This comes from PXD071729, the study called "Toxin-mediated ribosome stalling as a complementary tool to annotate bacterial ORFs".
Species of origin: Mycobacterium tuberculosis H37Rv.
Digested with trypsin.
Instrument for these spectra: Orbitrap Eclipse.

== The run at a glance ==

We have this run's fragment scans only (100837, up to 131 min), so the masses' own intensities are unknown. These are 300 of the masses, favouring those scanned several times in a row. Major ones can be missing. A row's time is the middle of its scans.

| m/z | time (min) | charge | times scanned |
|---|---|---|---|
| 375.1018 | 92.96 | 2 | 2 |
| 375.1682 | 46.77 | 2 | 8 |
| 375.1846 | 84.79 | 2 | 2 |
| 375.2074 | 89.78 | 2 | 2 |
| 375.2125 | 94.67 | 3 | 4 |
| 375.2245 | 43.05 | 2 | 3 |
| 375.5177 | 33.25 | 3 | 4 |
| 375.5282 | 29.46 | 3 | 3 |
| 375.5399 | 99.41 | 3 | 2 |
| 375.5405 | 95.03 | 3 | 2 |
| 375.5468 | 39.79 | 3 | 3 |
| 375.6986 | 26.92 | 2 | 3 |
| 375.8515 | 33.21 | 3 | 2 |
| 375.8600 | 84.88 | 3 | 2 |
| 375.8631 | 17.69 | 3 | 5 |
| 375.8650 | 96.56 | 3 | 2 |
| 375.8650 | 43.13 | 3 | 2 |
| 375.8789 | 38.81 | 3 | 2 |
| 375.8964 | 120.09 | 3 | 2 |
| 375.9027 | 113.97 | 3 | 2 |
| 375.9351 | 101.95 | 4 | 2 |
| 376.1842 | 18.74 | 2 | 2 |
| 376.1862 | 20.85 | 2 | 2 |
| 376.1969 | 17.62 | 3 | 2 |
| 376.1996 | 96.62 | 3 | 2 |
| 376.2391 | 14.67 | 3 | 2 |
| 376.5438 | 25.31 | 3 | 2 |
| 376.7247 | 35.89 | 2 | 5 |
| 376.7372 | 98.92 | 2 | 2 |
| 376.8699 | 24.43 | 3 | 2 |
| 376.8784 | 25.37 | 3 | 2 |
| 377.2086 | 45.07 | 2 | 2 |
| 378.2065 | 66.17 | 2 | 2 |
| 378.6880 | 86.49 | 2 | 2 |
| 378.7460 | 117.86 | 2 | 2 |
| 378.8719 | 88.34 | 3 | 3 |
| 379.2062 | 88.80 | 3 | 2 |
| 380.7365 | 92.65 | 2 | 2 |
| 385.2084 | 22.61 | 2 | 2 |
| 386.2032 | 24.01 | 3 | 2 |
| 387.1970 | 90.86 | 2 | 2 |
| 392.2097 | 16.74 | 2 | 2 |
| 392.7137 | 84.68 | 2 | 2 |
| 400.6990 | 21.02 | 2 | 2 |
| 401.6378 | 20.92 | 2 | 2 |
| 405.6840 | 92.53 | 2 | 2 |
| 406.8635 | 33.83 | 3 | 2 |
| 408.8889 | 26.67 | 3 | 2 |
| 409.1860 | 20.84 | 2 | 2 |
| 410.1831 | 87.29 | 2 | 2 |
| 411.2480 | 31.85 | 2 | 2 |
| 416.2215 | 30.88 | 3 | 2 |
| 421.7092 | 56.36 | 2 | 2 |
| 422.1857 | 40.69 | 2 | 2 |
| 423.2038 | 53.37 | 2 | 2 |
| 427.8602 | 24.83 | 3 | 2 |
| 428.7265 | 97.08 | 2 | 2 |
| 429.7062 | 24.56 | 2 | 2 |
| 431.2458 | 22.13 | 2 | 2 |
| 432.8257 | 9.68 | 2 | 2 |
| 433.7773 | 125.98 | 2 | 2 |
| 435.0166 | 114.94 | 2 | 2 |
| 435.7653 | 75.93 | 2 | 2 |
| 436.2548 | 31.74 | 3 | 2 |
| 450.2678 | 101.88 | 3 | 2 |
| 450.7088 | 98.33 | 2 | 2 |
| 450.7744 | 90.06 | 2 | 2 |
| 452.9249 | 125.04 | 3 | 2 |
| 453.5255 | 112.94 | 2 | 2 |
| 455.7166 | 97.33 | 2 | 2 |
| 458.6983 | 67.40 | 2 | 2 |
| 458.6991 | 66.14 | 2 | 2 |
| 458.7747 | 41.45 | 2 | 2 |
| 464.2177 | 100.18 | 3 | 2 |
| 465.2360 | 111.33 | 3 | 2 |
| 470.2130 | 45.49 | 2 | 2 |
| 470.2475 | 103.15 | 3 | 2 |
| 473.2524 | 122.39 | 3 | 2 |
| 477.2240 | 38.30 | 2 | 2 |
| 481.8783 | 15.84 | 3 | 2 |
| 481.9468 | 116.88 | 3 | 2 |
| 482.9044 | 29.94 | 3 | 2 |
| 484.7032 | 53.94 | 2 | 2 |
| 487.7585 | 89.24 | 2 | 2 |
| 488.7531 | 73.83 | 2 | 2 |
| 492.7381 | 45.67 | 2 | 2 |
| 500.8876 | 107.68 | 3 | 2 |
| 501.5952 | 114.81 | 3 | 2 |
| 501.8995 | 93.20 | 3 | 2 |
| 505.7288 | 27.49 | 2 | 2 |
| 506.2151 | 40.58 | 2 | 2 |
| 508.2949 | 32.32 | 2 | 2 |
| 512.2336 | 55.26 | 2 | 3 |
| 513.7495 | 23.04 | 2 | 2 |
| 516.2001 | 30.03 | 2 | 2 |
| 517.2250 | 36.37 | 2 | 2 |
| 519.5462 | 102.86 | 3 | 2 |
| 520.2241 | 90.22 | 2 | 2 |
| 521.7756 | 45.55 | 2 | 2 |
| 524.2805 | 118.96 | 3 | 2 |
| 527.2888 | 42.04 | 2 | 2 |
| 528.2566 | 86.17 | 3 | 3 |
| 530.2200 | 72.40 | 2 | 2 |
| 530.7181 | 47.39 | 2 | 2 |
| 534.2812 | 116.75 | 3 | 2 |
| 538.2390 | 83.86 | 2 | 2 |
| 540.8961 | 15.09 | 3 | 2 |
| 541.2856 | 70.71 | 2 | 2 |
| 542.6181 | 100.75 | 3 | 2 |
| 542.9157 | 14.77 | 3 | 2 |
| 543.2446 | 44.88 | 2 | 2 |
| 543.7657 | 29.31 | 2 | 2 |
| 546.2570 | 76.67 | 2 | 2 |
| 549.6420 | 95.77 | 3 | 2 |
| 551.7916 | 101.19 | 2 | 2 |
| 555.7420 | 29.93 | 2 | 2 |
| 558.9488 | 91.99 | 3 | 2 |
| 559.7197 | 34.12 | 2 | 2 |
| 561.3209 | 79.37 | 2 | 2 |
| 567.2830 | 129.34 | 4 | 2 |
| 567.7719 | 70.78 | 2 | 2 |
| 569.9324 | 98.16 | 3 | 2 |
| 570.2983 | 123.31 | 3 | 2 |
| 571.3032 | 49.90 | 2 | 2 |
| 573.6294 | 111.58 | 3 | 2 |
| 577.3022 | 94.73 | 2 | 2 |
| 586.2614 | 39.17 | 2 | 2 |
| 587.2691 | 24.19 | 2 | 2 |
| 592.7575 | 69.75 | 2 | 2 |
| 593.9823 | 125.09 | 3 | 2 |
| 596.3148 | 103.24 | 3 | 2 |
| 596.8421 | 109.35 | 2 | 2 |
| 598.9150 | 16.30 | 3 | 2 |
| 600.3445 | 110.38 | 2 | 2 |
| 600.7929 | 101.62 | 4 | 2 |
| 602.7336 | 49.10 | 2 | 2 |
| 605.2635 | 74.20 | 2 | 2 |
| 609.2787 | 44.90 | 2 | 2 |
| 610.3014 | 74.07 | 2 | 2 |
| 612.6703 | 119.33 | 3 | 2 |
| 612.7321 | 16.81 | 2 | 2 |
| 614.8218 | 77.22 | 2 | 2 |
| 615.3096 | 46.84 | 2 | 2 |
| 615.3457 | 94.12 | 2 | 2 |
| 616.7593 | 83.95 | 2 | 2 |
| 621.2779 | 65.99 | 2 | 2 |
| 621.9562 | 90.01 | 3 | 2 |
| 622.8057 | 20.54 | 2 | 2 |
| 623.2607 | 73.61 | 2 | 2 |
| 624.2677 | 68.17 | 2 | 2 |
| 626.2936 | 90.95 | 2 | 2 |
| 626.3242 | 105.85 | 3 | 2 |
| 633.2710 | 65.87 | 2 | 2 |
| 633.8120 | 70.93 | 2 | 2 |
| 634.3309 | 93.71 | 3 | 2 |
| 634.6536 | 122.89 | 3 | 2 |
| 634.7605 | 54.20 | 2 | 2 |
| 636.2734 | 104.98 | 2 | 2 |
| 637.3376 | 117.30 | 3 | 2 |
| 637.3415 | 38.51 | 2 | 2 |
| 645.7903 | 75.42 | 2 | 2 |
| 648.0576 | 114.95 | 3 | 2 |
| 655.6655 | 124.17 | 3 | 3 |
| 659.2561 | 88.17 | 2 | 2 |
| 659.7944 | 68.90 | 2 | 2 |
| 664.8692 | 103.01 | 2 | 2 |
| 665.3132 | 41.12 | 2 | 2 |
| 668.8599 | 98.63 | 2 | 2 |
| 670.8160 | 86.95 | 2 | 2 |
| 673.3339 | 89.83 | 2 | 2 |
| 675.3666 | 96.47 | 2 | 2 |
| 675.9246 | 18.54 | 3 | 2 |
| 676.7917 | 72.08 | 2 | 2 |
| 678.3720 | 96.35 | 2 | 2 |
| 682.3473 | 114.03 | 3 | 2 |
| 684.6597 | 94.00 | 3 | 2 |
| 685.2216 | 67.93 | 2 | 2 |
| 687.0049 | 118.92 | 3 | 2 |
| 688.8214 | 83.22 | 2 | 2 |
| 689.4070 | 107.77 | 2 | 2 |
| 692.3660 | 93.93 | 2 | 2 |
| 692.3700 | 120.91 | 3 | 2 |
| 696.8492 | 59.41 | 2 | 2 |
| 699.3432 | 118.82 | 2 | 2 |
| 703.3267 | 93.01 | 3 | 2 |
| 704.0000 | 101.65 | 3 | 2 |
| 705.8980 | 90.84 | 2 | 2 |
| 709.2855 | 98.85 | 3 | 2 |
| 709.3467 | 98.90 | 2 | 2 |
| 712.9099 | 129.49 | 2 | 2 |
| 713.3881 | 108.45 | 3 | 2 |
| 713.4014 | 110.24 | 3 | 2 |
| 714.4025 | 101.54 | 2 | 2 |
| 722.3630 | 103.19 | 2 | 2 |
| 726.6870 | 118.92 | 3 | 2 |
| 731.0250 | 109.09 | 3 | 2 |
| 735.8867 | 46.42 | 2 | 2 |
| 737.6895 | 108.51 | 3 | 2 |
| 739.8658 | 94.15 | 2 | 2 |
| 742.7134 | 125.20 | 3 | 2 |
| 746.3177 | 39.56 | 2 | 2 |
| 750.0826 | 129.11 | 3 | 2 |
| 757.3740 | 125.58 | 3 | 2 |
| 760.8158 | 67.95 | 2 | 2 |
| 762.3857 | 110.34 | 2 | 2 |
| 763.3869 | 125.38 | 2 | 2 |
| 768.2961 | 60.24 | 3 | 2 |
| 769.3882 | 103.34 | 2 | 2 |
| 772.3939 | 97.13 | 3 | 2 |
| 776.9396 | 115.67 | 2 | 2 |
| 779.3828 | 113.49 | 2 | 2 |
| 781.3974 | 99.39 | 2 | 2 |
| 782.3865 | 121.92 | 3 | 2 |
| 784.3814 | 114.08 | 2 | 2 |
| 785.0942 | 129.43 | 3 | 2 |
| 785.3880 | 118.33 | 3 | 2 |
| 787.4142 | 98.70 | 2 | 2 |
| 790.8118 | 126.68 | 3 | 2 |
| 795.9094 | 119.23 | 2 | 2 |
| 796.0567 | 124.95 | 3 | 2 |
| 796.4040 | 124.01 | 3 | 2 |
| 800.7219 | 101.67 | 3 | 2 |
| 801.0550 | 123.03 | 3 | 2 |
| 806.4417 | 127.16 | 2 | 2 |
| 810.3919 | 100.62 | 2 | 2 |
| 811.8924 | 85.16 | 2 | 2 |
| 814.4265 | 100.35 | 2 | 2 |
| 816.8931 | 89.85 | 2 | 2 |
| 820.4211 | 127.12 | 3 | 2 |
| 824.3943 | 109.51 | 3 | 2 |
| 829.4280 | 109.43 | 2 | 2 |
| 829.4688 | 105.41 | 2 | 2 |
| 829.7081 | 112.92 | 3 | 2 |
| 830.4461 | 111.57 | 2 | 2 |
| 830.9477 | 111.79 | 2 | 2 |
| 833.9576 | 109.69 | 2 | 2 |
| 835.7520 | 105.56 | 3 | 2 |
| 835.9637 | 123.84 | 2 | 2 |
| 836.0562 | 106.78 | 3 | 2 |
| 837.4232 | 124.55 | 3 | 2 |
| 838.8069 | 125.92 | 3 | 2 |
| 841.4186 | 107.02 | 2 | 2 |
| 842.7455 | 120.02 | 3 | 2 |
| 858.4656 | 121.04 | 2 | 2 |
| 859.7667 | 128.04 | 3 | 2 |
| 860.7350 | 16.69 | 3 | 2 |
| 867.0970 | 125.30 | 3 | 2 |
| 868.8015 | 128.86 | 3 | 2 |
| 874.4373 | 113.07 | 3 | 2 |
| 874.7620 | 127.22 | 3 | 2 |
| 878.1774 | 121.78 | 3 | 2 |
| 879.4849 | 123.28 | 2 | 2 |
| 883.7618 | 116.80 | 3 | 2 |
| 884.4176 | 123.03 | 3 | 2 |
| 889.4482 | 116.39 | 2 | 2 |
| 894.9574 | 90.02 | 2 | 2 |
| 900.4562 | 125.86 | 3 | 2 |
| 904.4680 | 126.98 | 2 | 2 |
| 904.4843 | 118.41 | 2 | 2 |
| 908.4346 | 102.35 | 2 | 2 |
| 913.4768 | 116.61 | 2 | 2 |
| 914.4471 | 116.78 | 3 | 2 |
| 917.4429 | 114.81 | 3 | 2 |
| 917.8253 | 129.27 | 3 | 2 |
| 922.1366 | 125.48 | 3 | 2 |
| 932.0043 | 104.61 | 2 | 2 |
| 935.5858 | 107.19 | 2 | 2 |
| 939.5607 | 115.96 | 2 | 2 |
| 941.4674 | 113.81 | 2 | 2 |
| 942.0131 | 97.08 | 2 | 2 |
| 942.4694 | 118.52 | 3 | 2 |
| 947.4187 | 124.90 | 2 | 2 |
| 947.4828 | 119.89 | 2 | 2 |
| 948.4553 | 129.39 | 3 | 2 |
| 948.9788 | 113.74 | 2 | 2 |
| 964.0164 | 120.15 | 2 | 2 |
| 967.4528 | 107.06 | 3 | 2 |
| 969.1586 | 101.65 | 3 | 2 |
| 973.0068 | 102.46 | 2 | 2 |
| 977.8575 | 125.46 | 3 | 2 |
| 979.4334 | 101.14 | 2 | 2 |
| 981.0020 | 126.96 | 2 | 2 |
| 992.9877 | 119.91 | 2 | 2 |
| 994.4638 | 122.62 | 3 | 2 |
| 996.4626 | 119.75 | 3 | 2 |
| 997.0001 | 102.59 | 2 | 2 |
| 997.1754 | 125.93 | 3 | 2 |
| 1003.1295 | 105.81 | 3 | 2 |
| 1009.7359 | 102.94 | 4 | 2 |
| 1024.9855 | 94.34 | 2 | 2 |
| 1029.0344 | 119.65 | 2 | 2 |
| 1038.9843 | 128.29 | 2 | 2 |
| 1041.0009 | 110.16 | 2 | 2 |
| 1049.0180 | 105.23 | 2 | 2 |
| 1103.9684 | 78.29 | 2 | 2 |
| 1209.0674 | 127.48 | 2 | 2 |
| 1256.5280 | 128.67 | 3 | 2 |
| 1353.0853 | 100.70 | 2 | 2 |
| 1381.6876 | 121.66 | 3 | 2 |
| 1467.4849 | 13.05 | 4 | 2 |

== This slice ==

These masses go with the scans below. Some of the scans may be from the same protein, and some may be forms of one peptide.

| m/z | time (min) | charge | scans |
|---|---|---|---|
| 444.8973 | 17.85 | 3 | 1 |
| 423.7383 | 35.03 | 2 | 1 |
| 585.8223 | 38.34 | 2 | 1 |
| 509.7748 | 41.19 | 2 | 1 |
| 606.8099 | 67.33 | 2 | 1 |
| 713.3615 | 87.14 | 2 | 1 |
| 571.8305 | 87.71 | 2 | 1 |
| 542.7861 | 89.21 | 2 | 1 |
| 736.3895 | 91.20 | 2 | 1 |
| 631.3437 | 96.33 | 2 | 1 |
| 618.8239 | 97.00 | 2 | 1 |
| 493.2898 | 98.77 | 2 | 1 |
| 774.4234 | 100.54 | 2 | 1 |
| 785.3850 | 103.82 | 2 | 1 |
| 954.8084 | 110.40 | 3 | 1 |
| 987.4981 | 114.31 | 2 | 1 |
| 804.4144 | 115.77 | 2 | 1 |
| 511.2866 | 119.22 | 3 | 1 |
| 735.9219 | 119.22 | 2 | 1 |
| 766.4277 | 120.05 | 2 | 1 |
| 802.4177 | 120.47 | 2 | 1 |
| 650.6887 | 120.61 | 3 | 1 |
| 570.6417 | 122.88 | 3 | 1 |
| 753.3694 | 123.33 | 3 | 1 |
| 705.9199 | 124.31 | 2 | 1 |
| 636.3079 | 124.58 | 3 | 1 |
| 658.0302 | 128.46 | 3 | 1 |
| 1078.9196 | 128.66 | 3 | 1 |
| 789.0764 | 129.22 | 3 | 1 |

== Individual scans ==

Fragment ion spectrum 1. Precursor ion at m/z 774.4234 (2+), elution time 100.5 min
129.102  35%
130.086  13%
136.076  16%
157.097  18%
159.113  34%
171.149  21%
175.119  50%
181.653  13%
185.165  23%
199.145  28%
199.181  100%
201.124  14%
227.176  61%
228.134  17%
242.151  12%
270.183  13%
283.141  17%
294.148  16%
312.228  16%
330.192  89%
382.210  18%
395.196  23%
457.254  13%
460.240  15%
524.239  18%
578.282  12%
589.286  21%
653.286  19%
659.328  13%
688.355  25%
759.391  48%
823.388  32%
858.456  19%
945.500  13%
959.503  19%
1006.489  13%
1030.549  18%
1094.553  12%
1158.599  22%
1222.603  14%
Sequence: LLVGAATVAVEETM(ox)K - 0.99
Protein: Uncharacterized protein Rv1109c (Rv1109c, P9WM59)
Fragment assignments: 294.148 (y2) | 395.196 (y3) | 524.239 (y4) | 653.286 (y5) | 823.388 (y7) | 1222.603 (y12) | 227.176 (b2) | 129.102 (y1-18) | 130.086 (y1-17) | 460.240 (y4-64) | 589.286 (y5-64) | 688.355 (y6-64) | 759.391 (y7-64) | 858.456 (y8-64) | 959.503 (y9-64) | 1030.549 (y10-64) | 1158.599 (y12-64) | 199.181 (a2) | 228.134 (VGA internal) | 270.183 (LVG internal)

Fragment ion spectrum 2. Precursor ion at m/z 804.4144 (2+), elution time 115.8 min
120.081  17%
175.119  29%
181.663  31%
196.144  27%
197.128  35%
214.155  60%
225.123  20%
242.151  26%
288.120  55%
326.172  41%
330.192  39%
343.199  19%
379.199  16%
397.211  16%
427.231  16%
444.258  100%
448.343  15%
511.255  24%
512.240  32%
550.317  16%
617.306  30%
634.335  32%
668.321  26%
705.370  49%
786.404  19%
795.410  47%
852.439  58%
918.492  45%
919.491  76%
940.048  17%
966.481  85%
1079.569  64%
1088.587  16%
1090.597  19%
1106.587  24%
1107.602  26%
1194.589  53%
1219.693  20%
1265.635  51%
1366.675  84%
Sequence: QLTADLNFAW(kyn)PTAR - 0.90
Protein: Biotin-dependent long chain acyl-coenzyme A carboxylase beta4 subunit (accD4, O53578)
Fragment assignments: 175.119 (y1) | 444.258 (y4) | 634.335 (y5) | 705.370 (y6) | 852.439 (y7) | 966.481 (y8) | 1079.569 (y9) | 1194.589 (y10) | 1265.635 (y11) | 1366.675 (y12) | 242.151 (b2) | 343.199 (b3) | 427.231 (y4-17) | 617.306 (y5-17) | 225.123 (b2-17) | 326.172 (b3-17) | 397.211 (b4-17) | 511.255 (b5-18) | 512.240 (b5-17) | 214.155 (a2) | 795.410 (parent-18(2+)) | 288.120 (TAD internal) | 120.081 (immonium F)

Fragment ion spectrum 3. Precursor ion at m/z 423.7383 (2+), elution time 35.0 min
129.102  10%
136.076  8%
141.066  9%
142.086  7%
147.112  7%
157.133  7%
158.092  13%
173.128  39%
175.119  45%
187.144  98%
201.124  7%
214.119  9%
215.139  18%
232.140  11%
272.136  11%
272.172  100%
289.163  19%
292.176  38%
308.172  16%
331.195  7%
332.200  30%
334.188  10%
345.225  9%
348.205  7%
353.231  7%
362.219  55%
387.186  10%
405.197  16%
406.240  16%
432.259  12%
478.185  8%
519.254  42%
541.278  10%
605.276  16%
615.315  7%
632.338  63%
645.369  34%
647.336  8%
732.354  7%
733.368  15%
Sequence: TLITENR - 0.95
Protein: Bifunctional F420 biosynthesis protein FbiB (fbiB, P9WP79)
Fragment assignments: 175.119 (y1) | 289.163 (y2) | 519.254 (y4) | 632.338 (y5) | 215.139 (b2) | 158.092 (y1-17) | 272.136 (y2-17) | 615.315 (y5-17) | 187.144 (a2)

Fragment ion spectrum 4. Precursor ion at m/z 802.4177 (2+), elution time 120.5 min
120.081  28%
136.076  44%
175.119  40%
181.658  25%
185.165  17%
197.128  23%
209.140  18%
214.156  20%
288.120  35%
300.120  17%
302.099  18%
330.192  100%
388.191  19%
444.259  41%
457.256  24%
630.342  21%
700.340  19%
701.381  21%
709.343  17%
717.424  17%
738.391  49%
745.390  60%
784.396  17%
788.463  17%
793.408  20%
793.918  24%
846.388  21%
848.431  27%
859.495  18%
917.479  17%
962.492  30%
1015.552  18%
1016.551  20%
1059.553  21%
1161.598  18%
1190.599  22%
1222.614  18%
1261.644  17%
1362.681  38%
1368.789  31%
Against scan 2, the neutral mass is about 3.99 Da lighter. Shared peaks include that scan's y1 and y4. Moved by the same mass: that scan's y5 to 630.342, y6 to 701.381, y7 to 848.431, y8 to 962.492, y10 to 1190.599.
Sequence: QLTADLNFAWPTAR - 0.99
Protein: Biotin-dependent long chain acyl-coenzyme A carboxylase beta4 subunit (accD4, O53578)
Fragment assignments: 175.119 (y1) | 444.259 (y4) | 630.342 (y5) | 701.381 (y6) | 848.431 (y7) | 962.492 (y8) | 1190.599 (y10) | 1261.644 (y11) | 1362.681 (y12) | 738.391 (y13(2+)) | 214.156 (a2) | 793.408 (parent-18(2+)) | 793.918 (parent-17(2+)) | 288.120 (TAD internal) | 120.081 (immonium F)

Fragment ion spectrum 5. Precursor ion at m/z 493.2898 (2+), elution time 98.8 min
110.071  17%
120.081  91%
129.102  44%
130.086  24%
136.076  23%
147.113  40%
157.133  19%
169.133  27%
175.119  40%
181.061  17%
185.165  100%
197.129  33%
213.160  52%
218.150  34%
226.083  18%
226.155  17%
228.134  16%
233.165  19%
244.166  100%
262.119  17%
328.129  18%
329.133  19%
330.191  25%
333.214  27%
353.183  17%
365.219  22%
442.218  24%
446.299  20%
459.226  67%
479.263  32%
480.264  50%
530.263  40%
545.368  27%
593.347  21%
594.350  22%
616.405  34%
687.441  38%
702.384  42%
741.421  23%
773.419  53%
Sequence: LVAPVFDPK - 0.99
Protein: Probable fatty acid synthase Fas (Fatty acid synthetase) (fas, P95029)
Fragment assignments: 147.113 (y1) | 244.166 (y2) | 702.384 (y6) | 773.419 (y7) | 213.160 (b2) | 129.102 (y1-18) | 130.086 (y1-17) | 226.155 (y2-18) | 185.165 (a2) | 459.226 (PVFD internal) | 120.081 (immonium F)
Apparently also in the isolation window: EGLAAVISVK/2 at m/z 493.80, with 333.214 (y3) | 446.299 (y4) | 545.368 (y5) | 616.405 (y6) | 687.441 (y7)

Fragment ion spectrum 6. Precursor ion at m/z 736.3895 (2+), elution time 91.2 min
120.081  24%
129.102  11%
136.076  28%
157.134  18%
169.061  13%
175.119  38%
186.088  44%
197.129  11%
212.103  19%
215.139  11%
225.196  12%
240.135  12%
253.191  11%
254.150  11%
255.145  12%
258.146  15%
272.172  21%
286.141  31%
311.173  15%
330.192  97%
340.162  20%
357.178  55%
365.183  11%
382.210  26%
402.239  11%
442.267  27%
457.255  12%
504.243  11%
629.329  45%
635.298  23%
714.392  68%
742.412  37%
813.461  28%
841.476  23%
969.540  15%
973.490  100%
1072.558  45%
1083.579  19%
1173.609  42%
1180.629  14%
Sequence: ANITVC(cam)VGGGIGTPR - 0.99
Protein: Probable fatty acid synthase Fas (Fatty acid synthetase) (fas, P95029)
Fragment assignments: 175.119 (y1) | 272.172 (y2) | 714.392 (y8) | 813.461 (y9) | 973.490 (y10) | 1072.558 (y11) | 1173.609 (y12) | 186.088 (b2) | 255.145 (y2-17) | 169.061 (b2-17) | 382.210 (b4-18) | 197.129 (IT-18 internal) | 215.139 (IT internal)

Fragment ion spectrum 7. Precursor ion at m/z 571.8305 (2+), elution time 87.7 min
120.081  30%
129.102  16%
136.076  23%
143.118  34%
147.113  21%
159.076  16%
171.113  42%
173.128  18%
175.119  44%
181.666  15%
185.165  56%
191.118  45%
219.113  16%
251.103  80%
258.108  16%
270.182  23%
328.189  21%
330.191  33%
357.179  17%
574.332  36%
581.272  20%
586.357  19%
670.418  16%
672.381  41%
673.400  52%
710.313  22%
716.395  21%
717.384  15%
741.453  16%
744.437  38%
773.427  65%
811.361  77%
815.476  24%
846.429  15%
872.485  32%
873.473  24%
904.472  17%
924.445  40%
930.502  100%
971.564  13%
Sequence: VIDAAVASVAAR - 0.99
Protein: Probable fatty acid synthase Fas (Fatty acid synthetase) (fas, P95029)
Fragment assignments: 175.119 (y1) | 574.332 (y6) | 673.400 (y7) | 744.437 (y8) | 815.476 (y9) | 930.502 (y10) | 328.189 (b3) | 185.165 (a2) | 258.108 (DAA internal) | 357.179 (DAAV internal)

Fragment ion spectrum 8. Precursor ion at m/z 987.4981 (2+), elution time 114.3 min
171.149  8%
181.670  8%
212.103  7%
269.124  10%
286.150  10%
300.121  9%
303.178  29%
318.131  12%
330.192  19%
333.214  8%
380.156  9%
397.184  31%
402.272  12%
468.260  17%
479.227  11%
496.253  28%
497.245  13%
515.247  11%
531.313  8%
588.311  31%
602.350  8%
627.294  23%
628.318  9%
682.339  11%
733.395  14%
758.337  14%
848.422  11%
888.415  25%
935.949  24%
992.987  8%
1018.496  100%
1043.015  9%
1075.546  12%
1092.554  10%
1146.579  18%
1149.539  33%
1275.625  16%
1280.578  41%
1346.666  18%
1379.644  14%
Sequence: ADLTGGLAEANLDMAELAAK - 0.99
Protein: Probable fatty acid synthase Fas (Fatty acid synthetase) (fas, P95029)
Fragment assignments: 402.272 (y4) | 531.313 (y5) | 602.350 (y6) | 733.395 (y7) | 848.422 (y8) | 1075.546 (y10) | 1146.579 (y11) | 1275.625 (y12) | 1346.666 (y13) | 515.247 (b6)
Apparently also in the isolation window: VVPGGGQVMMPAFDIGDAGR/2 at m/z 987.48, with 303.178 (y3) | 588.311 (y6) | 1018.496 (y10) | 1149.539 (y11) | 1280.578 (y12) | 1379.644 (y13)

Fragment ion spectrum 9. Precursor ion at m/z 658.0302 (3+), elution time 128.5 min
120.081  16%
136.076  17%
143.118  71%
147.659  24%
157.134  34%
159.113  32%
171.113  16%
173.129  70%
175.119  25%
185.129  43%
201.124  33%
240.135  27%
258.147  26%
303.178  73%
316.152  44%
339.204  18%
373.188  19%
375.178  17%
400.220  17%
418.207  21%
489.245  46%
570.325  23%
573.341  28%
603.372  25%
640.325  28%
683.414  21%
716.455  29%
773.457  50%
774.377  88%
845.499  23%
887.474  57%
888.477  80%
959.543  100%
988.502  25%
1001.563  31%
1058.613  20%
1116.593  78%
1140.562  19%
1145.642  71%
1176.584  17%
Sequence: LAVSGAALLSTTLDGIADQR - 0.99
Protein: Methionyl-tRNA formyltransferase (fmt, P9WND3)
Fragment assignments: 175.119 (y1) | 303.178 (y2) | 418.207 (y3) | 489.245 (y4) | 774.377 (y7) | 887.474 (y8) | 988.502 (y9) | 1176.584 (y11) | 185.129 (b2) | 570.325 (b7) | 683.414 (b8) | 157.134 (a2)
Apparently also in the isolation window: GISVNELLETIK/2 at m/z 658.38, with 171.113 (b2) | 258.147 (b3) | 603.372 (y5) | 716.455 (y6) | 845.499 (y7) | 959.543 (y8) | 1058.613 (y9) | 1145.642 (y10)

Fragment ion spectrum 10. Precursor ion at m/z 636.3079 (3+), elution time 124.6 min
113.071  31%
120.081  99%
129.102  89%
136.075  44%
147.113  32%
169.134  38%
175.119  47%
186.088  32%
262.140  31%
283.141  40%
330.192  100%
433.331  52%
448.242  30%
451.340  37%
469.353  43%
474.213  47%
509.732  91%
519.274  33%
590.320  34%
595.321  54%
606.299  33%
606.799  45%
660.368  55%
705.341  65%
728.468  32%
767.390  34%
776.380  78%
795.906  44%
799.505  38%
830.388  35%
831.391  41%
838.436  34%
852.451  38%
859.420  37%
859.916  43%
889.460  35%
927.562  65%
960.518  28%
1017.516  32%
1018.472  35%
Sequence: GGAMGHLHEGALADAASVDK - 0.99
Protein: Probable fatty acid synthase Fas (Fatty acid synthetase) (fas, P95029)
Fragment assignments: 147.113 (y1) | 262.140 (y2) | 448.242 (y4) | 519.274 (y5) | 590.320 (y6) | 705.341 (y7) | 776.380 (y8) | 889.460 (y9) | 960.518 (y10) | 1017.516 (y11) | 767.390 (y15(2+)) | 795.906 (y16(2+)) | 186.088 (b3) | 474.213 (b10(2+)) | 1018.472 (b11) | 509.732 (b11(2+)) | 129.102 (y1-18)

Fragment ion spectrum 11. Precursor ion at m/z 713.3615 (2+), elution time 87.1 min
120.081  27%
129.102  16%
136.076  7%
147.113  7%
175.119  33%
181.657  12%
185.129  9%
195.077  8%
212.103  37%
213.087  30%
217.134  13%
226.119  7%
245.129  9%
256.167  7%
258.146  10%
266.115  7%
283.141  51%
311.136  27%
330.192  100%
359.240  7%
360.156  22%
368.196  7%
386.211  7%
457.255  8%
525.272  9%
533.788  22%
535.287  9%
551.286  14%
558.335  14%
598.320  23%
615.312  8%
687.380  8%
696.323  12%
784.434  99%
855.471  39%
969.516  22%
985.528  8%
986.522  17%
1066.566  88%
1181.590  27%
Sequence: FPDPNAPEAQAIR - 0.99
Protein: Biotin-dependent long chain acyl-coenzyme A carboxylase beta4 subunit (accD4, O53578)
Fragment assignments: 175.119 (y1) | 359.240 (y3) | 558.335 (y5) | 687.380 (y6) | 784.434 (y7) | 855.471 (y8) | 969.516 (y9) | 1066.566 (y10) | 533.788 (y10(2+)) | 1181.590 (y11) | 245.129 (b2) | 360.156 (b3) | 525.272 (y10-17(2+)) | 217.134 (a2) | 185.129 (AI internal) | 212.103 (PN internal) | 213.087 (PD internal) | 283.141 (PNA internal) | 120.081 (immonium F)

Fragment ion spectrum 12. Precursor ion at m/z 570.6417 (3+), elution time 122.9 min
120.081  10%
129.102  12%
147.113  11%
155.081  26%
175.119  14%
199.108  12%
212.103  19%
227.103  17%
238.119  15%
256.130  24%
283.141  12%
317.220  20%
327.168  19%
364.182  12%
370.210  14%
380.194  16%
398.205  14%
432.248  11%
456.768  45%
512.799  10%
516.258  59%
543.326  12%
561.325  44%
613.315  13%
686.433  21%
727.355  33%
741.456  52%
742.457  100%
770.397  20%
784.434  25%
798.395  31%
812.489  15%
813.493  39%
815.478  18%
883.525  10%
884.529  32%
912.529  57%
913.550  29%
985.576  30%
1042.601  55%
Sequence: RFPDPNAPEAQAIRK - 0.99
Protein: Biotin-dependent long chain acyl-coenzyme A carboxylase beta4 subunit (accD4, O53578)
Fragment assignments: 147.113 (y1) | 686.433 (y6) | 815.478 (y7) | 912.529 (y8) | 456.768 (y8(2+)) | 516.258 (b4) | 613.315 (b5) | 727.355 (b6) | 364.182 (b6(2+)) | 798.395 (b7) | 129.102 (y1-18) | 770.397 (a7) | 283.141 (PNA internal) | 380.194 (PNAP internal) | 120.081 (immonium F)

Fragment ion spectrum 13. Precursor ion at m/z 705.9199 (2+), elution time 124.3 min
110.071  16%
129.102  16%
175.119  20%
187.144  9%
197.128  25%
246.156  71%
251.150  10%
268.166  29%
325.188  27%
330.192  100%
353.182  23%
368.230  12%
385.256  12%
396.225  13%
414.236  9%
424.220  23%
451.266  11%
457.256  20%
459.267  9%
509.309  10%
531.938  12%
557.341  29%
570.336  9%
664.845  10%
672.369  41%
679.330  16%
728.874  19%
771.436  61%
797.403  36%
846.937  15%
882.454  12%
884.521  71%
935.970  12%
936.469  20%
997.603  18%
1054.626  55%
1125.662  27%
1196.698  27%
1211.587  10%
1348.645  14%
Sequence: LTAAGLLVDATPLR - 0.99
Protein: Conserved protein (Rv1126c, O06578)
Fragment assignments: 175.119 (y1) | 385.256 (y3) | 557.341 (y5) | 672.369 (y6) | 771.436 (y7) | 884.521 (y8) | 997.603 (y9) | 1054.626 (y10) | 1125.662 (y11) | 1196.698 (y12) | 414.236 (b5) | 368.230 (y3-17) | 197.128 (b2-18) | 268.166 (b3-18) | 396.225 (b5-18) | 509.309 (b6-18) | 187.144 (a2)

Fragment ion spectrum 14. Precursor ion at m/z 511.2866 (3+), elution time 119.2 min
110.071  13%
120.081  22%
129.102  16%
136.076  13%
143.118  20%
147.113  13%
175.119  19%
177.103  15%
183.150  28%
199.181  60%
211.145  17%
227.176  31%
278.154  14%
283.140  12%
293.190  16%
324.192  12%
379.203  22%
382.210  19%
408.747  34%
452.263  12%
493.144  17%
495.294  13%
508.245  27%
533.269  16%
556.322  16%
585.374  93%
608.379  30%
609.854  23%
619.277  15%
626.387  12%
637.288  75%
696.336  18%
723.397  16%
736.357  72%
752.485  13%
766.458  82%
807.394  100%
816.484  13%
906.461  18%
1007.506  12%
Against scan 1, this peptide measures about 15.99 Da lighter. The peaks in common include scan 1's b2. Shifted by that mass: scan 1's y2 to 278.154, y3 to 379.203, y4 to 508.245, y5 to 637.288, y7 to 807.394.
Sequence: LLVGAATVAVEETMK - 0.99
Protein: Uncharacterized protein Rv1109c (Rv1109c, P9WM59)
Fragment assignments: 147.113 (y1) | 278.154 (y2) | 379.203 (y3) | 508.245 (y4) | 637.288 (y5) | 736.357 (y6) | 807.394 (y7) | 906.461 (y8) | 1007.506 (y9) | 227.176 (b2) | 626.387 (b7) | 129.102 (y1-18) | 619.277 (y5-18) | 608.379 (b7-18) | 199.181 (a2)

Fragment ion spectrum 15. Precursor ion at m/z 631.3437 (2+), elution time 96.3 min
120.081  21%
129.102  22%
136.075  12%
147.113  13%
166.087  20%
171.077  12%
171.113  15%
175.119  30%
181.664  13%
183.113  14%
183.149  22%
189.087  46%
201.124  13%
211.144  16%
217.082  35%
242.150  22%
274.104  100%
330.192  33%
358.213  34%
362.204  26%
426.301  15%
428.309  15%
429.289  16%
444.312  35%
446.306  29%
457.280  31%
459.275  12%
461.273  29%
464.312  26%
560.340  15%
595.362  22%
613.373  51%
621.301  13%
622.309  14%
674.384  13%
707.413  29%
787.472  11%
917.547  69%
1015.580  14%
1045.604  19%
Sequence: SEGAPLFVVSQK - 0.99
Protein: Probable fatty acid synthase Fas (Fatty acid synthetase) (fas, P95029)
Fragment assignments: 147.113 (y1) | 362.204 (y3) | 461.273 (y4) | 560.340 (y5) | 707.413 (y6) | 917.547 (y8) | 459.275 (y8(2+)) | 1045.604 (y10) | 217.082 (b2) | 274.104 (b3) | 129.102 (y1-18) | 189.087 (a2) | 183.149 (PL-28 internal) | 211.144 (PL internal) | 358.213 (PLF internal) | 457.280 (PLFV internal) | 120.081 (immonium F)

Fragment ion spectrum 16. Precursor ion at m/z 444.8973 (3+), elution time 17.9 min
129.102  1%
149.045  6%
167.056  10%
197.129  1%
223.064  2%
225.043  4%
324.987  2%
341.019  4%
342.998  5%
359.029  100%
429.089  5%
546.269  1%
Sequence: QISEKEEADRK - 0.60
Protein: Probable fatty acid synthase Fas (Fatty acid synthetase) (fas, P95029), if the peptide is right
Fragment assignments: 546.269 (y9(2+)) | 129.102 (y1-18)

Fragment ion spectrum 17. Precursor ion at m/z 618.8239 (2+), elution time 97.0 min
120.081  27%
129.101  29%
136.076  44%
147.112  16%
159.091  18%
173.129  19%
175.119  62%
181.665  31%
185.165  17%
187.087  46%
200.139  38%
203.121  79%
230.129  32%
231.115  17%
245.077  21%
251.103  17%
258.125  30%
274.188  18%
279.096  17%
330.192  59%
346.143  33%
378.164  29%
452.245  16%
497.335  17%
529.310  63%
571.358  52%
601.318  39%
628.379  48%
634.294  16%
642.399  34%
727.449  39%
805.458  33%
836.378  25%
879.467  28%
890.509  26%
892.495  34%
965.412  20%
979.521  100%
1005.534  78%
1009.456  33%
Sequence: AWSSYAPTVVR - 0.99
Protein: Probable fatty acid synthase Fas (Fatty acid synthetase) (fas, P95029)
Fragment assignments: 175.119 (y1) | 274.188 (y2) | 571.358 (y5) | 642.399 (y6) | 805.458 (y7) | 892.495 (y8) | 979.521 (y9) | 258.125 (b2) | 230.129 (a2) | 136.076 (immonium Y) | 159.091 (immonium W)
Apparently also in the isolation window: MVDYVVPTGVR/2 at m/z 618.33, with 231.115 (b2) | 346.143 (b3) | 529.310 (y5) | 628.379 (y6) | 727.449 (y7) | 890.509 (y8) | 1005.534 (y9)

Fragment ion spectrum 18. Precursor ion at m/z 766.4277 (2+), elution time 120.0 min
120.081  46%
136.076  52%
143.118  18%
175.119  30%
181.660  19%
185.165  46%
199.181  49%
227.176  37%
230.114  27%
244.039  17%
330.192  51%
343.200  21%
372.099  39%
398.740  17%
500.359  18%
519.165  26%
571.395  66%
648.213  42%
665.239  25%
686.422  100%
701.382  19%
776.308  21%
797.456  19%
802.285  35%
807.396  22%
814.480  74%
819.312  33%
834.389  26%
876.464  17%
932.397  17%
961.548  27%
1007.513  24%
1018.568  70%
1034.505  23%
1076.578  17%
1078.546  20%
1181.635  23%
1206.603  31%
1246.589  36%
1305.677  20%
Same neutral mass as scan 14, at another charge. Recurring here: scan 14's b2, y7 and y9.
Sequence: LLVGAATVAVEETMK - 0.90
Protein: Uncharacterized protein Rv1109c (Rv1109c, P9WM59)
Fragment assignments: 807.396 (y7) | 1007.513 (y9) | 1078.546 (y10) | 1206.603 (y12) | 1305.677 (y13) | 227.176 (b2) | 199.181 (a2)

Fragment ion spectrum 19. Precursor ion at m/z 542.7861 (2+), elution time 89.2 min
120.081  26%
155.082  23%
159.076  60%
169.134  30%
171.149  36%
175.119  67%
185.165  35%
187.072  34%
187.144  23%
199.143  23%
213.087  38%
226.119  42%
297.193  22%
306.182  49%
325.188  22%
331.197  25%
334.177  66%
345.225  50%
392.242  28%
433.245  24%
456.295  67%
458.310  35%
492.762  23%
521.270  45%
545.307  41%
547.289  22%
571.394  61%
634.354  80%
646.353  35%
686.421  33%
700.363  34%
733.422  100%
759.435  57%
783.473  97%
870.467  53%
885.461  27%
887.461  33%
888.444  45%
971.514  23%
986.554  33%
Sequence: DADPDLIIGR - 0.99
Protein: Probable fatty acid synthase Fas (Fatty acid synthetase) (fas, P95029)
Fragment assignments: 175.119 (y1) | 345.225 (y3) | 458.310 (y4) | 571.394 (y5) | 686.421 (y6) | 783.473 (y7) | 392.242 (y7(2+)) | 187.072 (b2) | 159.076 (a2)

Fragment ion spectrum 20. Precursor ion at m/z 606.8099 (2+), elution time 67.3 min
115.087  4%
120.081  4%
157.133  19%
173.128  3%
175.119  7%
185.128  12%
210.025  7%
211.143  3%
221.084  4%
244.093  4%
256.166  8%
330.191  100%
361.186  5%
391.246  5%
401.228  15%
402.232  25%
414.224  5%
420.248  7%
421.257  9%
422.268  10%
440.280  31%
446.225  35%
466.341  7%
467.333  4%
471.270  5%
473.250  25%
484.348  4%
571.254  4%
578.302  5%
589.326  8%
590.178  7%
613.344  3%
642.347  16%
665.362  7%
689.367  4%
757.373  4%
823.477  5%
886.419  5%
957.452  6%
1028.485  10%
Sequence: ALAAEDPVPSDK - 0.99
Protein: Probable fatty acid synthase Fas (Fatty acid synthetase) (fas, P95029)
Fragment assignments: 446.225 (y4) | 642.347 (y6) | 757.373 (y7) | 886.419 (y8) | 957.452 (y9) | 1028.485 (y10) | 185.128 (b2) | 256.166 (b3) | 157.133 (a2)

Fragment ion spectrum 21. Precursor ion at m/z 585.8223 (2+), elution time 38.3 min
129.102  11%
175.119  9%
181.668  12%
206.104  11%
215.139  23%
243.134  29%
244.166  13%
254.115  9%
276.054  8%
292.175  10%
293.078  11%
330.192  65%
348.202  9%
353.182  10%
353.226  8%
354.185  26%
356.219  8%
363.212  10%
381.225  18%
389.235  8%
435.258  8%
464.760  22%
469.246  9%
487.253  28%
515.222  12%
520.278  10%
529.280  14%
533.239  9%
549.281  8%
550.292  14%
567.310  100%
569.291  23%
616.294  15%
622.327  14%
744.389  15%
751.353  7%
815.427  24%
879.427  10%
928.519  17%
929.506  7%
Sequence: LELAKEPGGEK - 0.99
Protein: Biotin-dependent long chain acyl-coenzyme A carboxylase beta4 subunit (accD4, O53578)
Fragment assignments: 487.253 (y5) | 616.294 (y6) | 744.389 (y7) | 815.427 (y8) | 928.519 (y9) | 464.760 (y9(2+)) | 529.280 (y10(2+)) | 243.134 (b2) | 356.219 (b3) | 129.102 (y1-18) | 469.246 (y5-18) | 520.278 (y10-18(2+)) | 215.139 (a2)

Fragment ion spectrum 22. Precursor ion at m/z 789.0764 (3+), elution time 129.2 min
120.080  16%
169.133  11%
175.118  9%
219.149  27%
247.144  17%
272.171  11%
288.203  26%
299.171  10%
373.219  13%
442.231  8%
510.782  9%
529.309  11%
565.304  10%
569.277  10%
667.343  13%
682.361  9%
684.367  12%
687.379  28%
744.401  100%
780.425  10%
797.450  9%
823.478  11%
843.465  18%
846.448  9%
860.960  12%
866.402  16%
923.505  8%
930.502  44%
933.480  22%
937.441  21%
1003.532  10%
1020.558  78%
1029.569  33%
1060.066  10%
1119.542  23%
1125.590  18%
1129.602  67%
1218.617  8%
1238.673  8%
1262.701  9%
Sequence: LQTHGDDVALSVPVSGTWVDIR - 0.90
Protein: Probable fatty acid synthase Fas (Fatty acid synthetase) (fas, P95029)
Fragment assignments: 175.118 (y1) | 288.203 (y2) | 846.448 (y7) | 933.480 (y8) | 1129.602 (y10) | 565.304 (y10(2+)) | 866.402 (b8) | 937.441 (b9) | 569.277 (b11(2+)) | 667.343 (b13(2+)) | 1119.542 (b11-18) | 1218.617 (b12-18) | 442.231 (PVSGT internal)
Apparently also in the isolation window: NALNTAVIGGVDLVVSVGGTGVTPR/3 at m/z 789.44, with 272.171 (y2) | 299.171 (b3) | 373.219 (y3) | 529.309 (y5) | 684.367 (b7) | 687.379 (y7) | 744.401 (y8) | 797.450 (b8) | 843.465 (y9) | 930.502 (y10) | 1029.569 (y11) | 1125.590 (b12) | 1238.673 (b13)

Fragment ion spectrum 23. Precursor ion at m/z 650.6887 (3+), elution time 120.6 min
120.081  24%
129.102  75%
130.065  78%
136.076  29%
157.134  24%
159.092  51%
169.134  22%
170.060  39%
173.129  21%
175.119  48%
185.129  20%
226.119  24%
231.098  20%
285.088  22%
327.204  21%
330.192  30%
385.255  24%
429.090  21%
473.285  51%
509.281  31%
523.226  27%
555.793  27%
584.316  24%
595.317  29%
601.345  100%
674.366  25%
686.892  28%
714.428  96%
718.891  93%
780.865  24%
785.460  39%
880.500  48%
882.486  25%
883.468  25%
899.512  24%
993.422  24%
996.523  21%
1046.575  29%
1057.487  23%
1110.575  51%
Sequence: IATEVPTKPVIM(ox)HVEGGR - 0.60
Protein: Probable fatty acid synthase Fas (Fatty acid synthetase) (fas, P95029), if the peptide is right
Fragment assignments: 175.119 (y1) | 1110.575 (y10) | 555.793 (y10(2+)) | 718.891 (y13(2+)) | 883.468 (y16(2+)) | 185.129 (b2) | 1046.575 (y10-64) | 686.892 (y13-64(2+)) | 157.134 (a2)

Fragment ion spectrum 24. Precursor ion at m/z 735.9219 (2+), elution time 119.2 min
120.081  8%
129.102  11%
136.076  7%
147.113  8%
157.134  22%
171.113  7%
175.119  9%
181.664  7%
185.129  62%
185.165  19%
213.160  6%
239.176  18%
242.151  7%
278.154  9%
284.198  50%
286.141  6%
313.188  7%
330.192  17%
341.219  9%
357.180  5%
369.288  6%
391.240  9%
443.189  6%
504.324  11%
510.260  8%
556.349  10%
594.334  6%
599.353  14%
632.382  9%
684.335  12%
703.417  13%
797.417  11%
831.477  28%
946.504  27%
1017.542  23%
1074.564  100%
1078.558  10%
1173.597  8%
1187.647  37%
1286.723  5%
Sequence: IAVIGADGAAQLLMK - 0.99
Protein: Biotin-dependent long chain acyl-coenzyme A carboxylase beta4 subunit (accD4, O53578)
Fragment assignments: 147.113 (y1) | 278.154 (y2) | 391.240 (y3) | 504.324 (y4) | 632.382 (y5) | 703.417 (y6) | 831.477 (y8) | 946.504 (y9) | 1017.542 (y10) | 1074.564 (y11) | 1187.647 (y12) | 594.334 (y12(2+)) | 1286.723 (y13) | 185.129 (b2) | 284.198 (b3) | 129.102 (y1-18) | 157.134 (a2) | 171.113 (AV internal) | 185.165 (VI-28 internal) | 213.160 (VI internal) | 242.151 (QL internal) | 313.188 (AQL internal) | 341.219 (AVIG internal) | 357.180 (IGAD internal)

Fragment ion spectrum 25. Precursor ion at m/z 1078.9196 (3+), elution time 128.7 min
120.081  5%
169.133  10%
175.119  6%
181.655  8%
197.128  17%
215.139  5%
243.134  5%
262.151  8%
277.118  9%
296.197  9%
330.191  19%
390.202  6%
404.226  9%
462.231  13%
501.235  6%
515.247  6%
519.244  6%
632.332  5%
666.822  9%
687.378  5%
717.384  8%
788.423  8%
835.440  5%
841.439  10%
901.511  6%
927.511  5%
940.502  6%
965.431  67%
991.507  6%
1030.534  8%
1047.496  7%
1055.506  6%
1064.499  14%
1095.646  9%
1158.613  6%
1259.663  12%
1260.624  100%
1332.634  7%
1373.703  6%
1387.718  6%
Sequence: VVAEGASNIVVLQGDLPALQTQELAEAISAAR isolated at M+1 - 0.90
Protein: Phosphoenolpyruvate guanylyltransferase (fbiD, P9WP83)
Fragment assignments: 175.119 (y1) | 404.226 (y4) | 717.384 (y7) | 788.423 (y8) | 901.511 (y9) | 1158.613 (y11) | 1259.663 (y12) | 1387.718 (y13) | 841.439 (b9) | 940.502 (b10)

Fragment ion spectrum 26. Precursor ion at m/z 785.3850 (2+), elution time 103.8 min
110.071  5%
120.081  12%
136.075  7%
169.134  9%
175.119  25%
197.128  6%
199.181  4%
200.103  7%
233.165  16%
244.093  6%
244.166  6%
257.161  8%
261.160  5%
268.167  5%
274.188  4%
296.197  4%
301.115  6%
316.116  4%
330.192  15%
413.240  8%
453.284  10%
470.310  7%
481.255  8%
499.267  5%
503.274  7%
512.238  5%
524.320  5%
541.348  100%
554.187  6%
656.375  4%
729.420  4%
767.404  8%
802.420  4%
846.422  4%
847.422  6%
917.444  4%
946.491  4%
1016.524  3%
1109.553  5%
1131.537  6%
Sequence: DQGYMFVTGPDVIK - 0.60
Protein: Biotin-dependent long chain acyl-coenzyme A carboxylase beta4 subunit (accD4, O53578), if the peptide is right
Fragment assignments: 729.420 (y7) | 244.093 (b2) | 301.115 (b3) | 120.081 (immonium F) | 136.075 (immonium Y)

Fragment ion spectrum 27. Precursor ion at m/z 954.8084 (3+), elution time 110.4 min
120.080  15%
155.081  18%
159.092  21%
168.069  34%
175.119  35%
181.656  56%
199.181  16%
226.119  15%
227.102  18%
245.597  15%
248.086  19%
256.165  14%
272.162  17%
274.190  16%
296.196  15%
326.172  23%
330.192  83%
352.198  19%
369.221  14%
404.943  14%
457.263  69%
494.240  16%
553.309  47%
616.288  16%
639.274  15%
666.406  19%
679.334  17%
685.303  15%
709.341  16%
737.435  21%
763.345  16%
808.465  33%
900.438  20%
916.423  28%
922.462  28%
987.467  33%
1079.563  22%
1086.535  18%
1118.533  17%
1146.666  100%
Sequence: AREQMSAAAAVDEDAEAPGAIAALPSPPR - 0.90
Protein: Probable fatty acid synthase Fas (Fatty acid synthetase) (fas, P95029)
Fragment assignments: 175.119 (y1) | 369.221 (y3) | 553.309 (y5) | 666.406 (y6) | 737.435 (y7) | 808.465 (y8) | 1146.666 (y12) | 616.288 (b5) | 916.423 (b9) | 987.467 (b10) | 494.240 (b10(2+)) | 1086.535 (b11) | 352.198 (y3-17) | 685.303 (b6-18) | 226.119 (APG internal) | 256.165 (AIA internal)

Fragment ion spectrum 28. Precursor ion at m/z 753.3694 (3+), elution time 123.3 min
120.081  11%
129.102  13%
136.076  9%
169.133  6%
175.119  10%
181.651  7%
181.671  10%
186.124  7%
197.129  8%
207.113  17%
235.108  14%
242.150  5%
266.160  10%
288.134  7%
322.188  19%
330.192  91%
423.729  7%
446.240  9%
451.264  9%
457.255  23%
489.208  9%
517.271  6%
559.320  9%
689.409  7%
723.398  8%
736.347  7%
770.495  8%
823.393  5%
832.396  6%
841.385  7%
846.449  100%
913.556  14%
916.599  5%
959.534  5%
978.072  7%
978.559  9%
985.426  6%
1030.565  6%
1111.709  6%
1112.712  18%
Sequence: SFVENYNLNM(ox)AIPW(kyn)IAAER - 0.40
Protein: Biotin-dependent long chain acyl-coenzyme A carboxylase beta4 subunit (accD4, O53578), if the peptide is right
Fragment assignments: 175.119 (y1) | 446.240 (y4) | 559.320 (y5) | 846.449 (y7) | 423.729 (y7(2+)) | 959.534 (y8) | 1030.565 (y9) | 235.108 (b2) | 207.113 (a2) | 120.081 (immonium F) | 136.076 (immonium Y)

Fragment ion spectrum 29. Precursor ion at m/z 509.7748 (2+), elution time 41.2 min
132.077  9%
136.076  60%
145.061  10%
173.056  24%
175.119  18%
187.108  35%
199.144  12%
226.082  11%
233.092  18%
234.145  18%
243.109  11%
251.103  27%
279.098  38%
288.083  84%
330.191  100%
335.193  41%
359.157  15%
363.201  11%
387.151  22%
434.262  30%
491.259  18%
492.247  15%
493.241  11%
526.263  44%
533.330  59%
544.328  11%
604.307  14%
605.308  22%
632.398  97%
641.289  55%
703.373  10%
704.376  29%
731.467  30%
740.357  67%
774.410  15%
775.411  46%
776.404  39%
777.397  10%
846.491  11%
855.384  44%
Sequence: DGDVVVVTSK - 0.99
Protein: Bifunctional F420 biosynthesis protein FbiB (fbiB, P9WP79)
Fragment assignments: 234.145 (y2) | 335.193 (y3) | 434.262 (y4) | 533.330 (y5) | 632.398 (y6) | 731.467 (y7) | 846.491 (y8) | 173.056 (b2) | 288.083 (b3) | 387.151 (b4) | 145.061 (a2) | 359.157 (a4)

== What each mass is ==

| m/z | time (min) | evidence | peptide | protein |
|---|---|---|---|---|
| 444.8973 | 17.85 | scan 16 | QISEKEEADRK (uncertain) | fas, if the peptide is right |
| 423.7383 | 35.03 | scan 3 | TLITENR | fbiB |
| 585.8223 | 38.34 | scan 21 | LELAKEPGGEK | accD4 |
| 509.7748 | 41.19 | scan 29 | DGDVVVVTSK | fbiB |
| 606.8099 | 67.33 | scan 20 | ALAAEDPVPSDK | fas |
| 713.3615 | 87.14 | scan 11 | FPDPNAPEAQAIR | accD4 |
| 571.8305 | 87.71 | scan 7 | VIDAAVASVAAR | fas |
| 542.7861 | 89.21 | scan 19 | DADPDLIIGR | fas |
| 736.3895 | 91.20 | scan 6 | ANITVC(cam)VGGGIGTPR | fas |
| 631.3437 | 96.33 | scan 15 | SEGAPLFVVSQK | fas |
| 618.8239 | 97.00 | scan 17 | AWSSYAPTVVR | fas |
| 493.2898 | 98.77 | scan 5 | LVAPVFDPK | fas |
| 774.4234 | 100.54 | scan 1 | LLVGAATVAVEETM(ox)K | Rv1109c |
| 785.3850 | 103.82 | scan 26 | DQGYMFVTGPDVIK (uncertain) | accD4, if the peptide is right |
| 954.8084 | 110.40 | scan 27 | AREQMSAAAAVDEDAEAPGAIAALPSPPR | fas |
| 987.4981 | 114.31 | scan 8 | ADLTGGLAEANLDMAELAAK | fas |
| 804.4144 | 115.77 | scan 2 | QLTADLNFAW(kyn)PTAR | accD4 |
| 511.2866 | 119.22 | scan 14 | LLVGAATVAVEETMK | Rv1109c |
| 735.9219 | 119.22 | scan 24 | IAVIGADGAAQLLMK | accD4 |
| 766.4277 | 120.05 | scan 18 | LLVGAATVAVEETMK | Rv1109c |
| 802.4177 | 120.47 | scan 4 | QLTADLNFAWPTAR | accD4 |
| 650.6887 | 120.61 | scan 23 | IATEVPTKPVIM(ox)HVEGGR (uncertain) | fas, if the peptide is right |
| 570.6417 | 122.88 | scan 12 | RFPDPNAPEAQAIRK | accD4 |
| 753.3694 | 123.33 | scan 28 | SFVENYNLNM(ox)AIPW(kyn)IAAER (only a guess) | accD4, if the peptide is right |
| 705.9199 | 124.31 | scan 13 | LTAAGLLVDATPLR | Conserved protein (O06578) |
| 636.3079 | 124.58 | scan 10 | GGAMGHLHEGALADAASVDK | fas |
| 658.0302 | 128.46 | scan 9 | LAVSGAALLSTTLDGIADQR | fmt |
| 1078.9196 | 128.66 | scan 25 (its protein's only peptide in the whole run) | VVAEGASNIVVLQGDLPALQTQELAEAISAAR isolated at M+1 | fbiD (rests on one peptide) |
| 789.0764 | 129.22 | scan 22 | LQTHGDDVALSVPVSGTWVDIR | fas |

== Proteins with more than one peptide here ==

- Scans 2, 4, 11, 12, 21 and 24: 5 peptides of Biotin-dependent long chain acyl-coenzyme A carboxylase beta4 subunit (accD4, O53578). These scans cover residues 22-32 and 419-462 of its 522 residues. Scans 26 and 28 may belong here too.
- Scans 3 and 29: 2 peptides of Bifunctional F420 biosynthesis protein FbiB (fbiB, P9WP79). These scans cover residues 42-51 and 92-98 of its 448 residues.
- Scans 5, 6, 7, 8, 10, 15, 17, 19, 20, 22 and 27: 11 peptides of Probable fatty acid synthase Fas (Fatty acid synthetase) (fas, P95029). These scans cover residues 96-107, 389-399, 595-609, 982-1003, 1588-1597, 1912-1943, 2023-2031, 2372-2420 and 2897-2908 of its 3069 residues. Scans 16 and 23 may belong here too.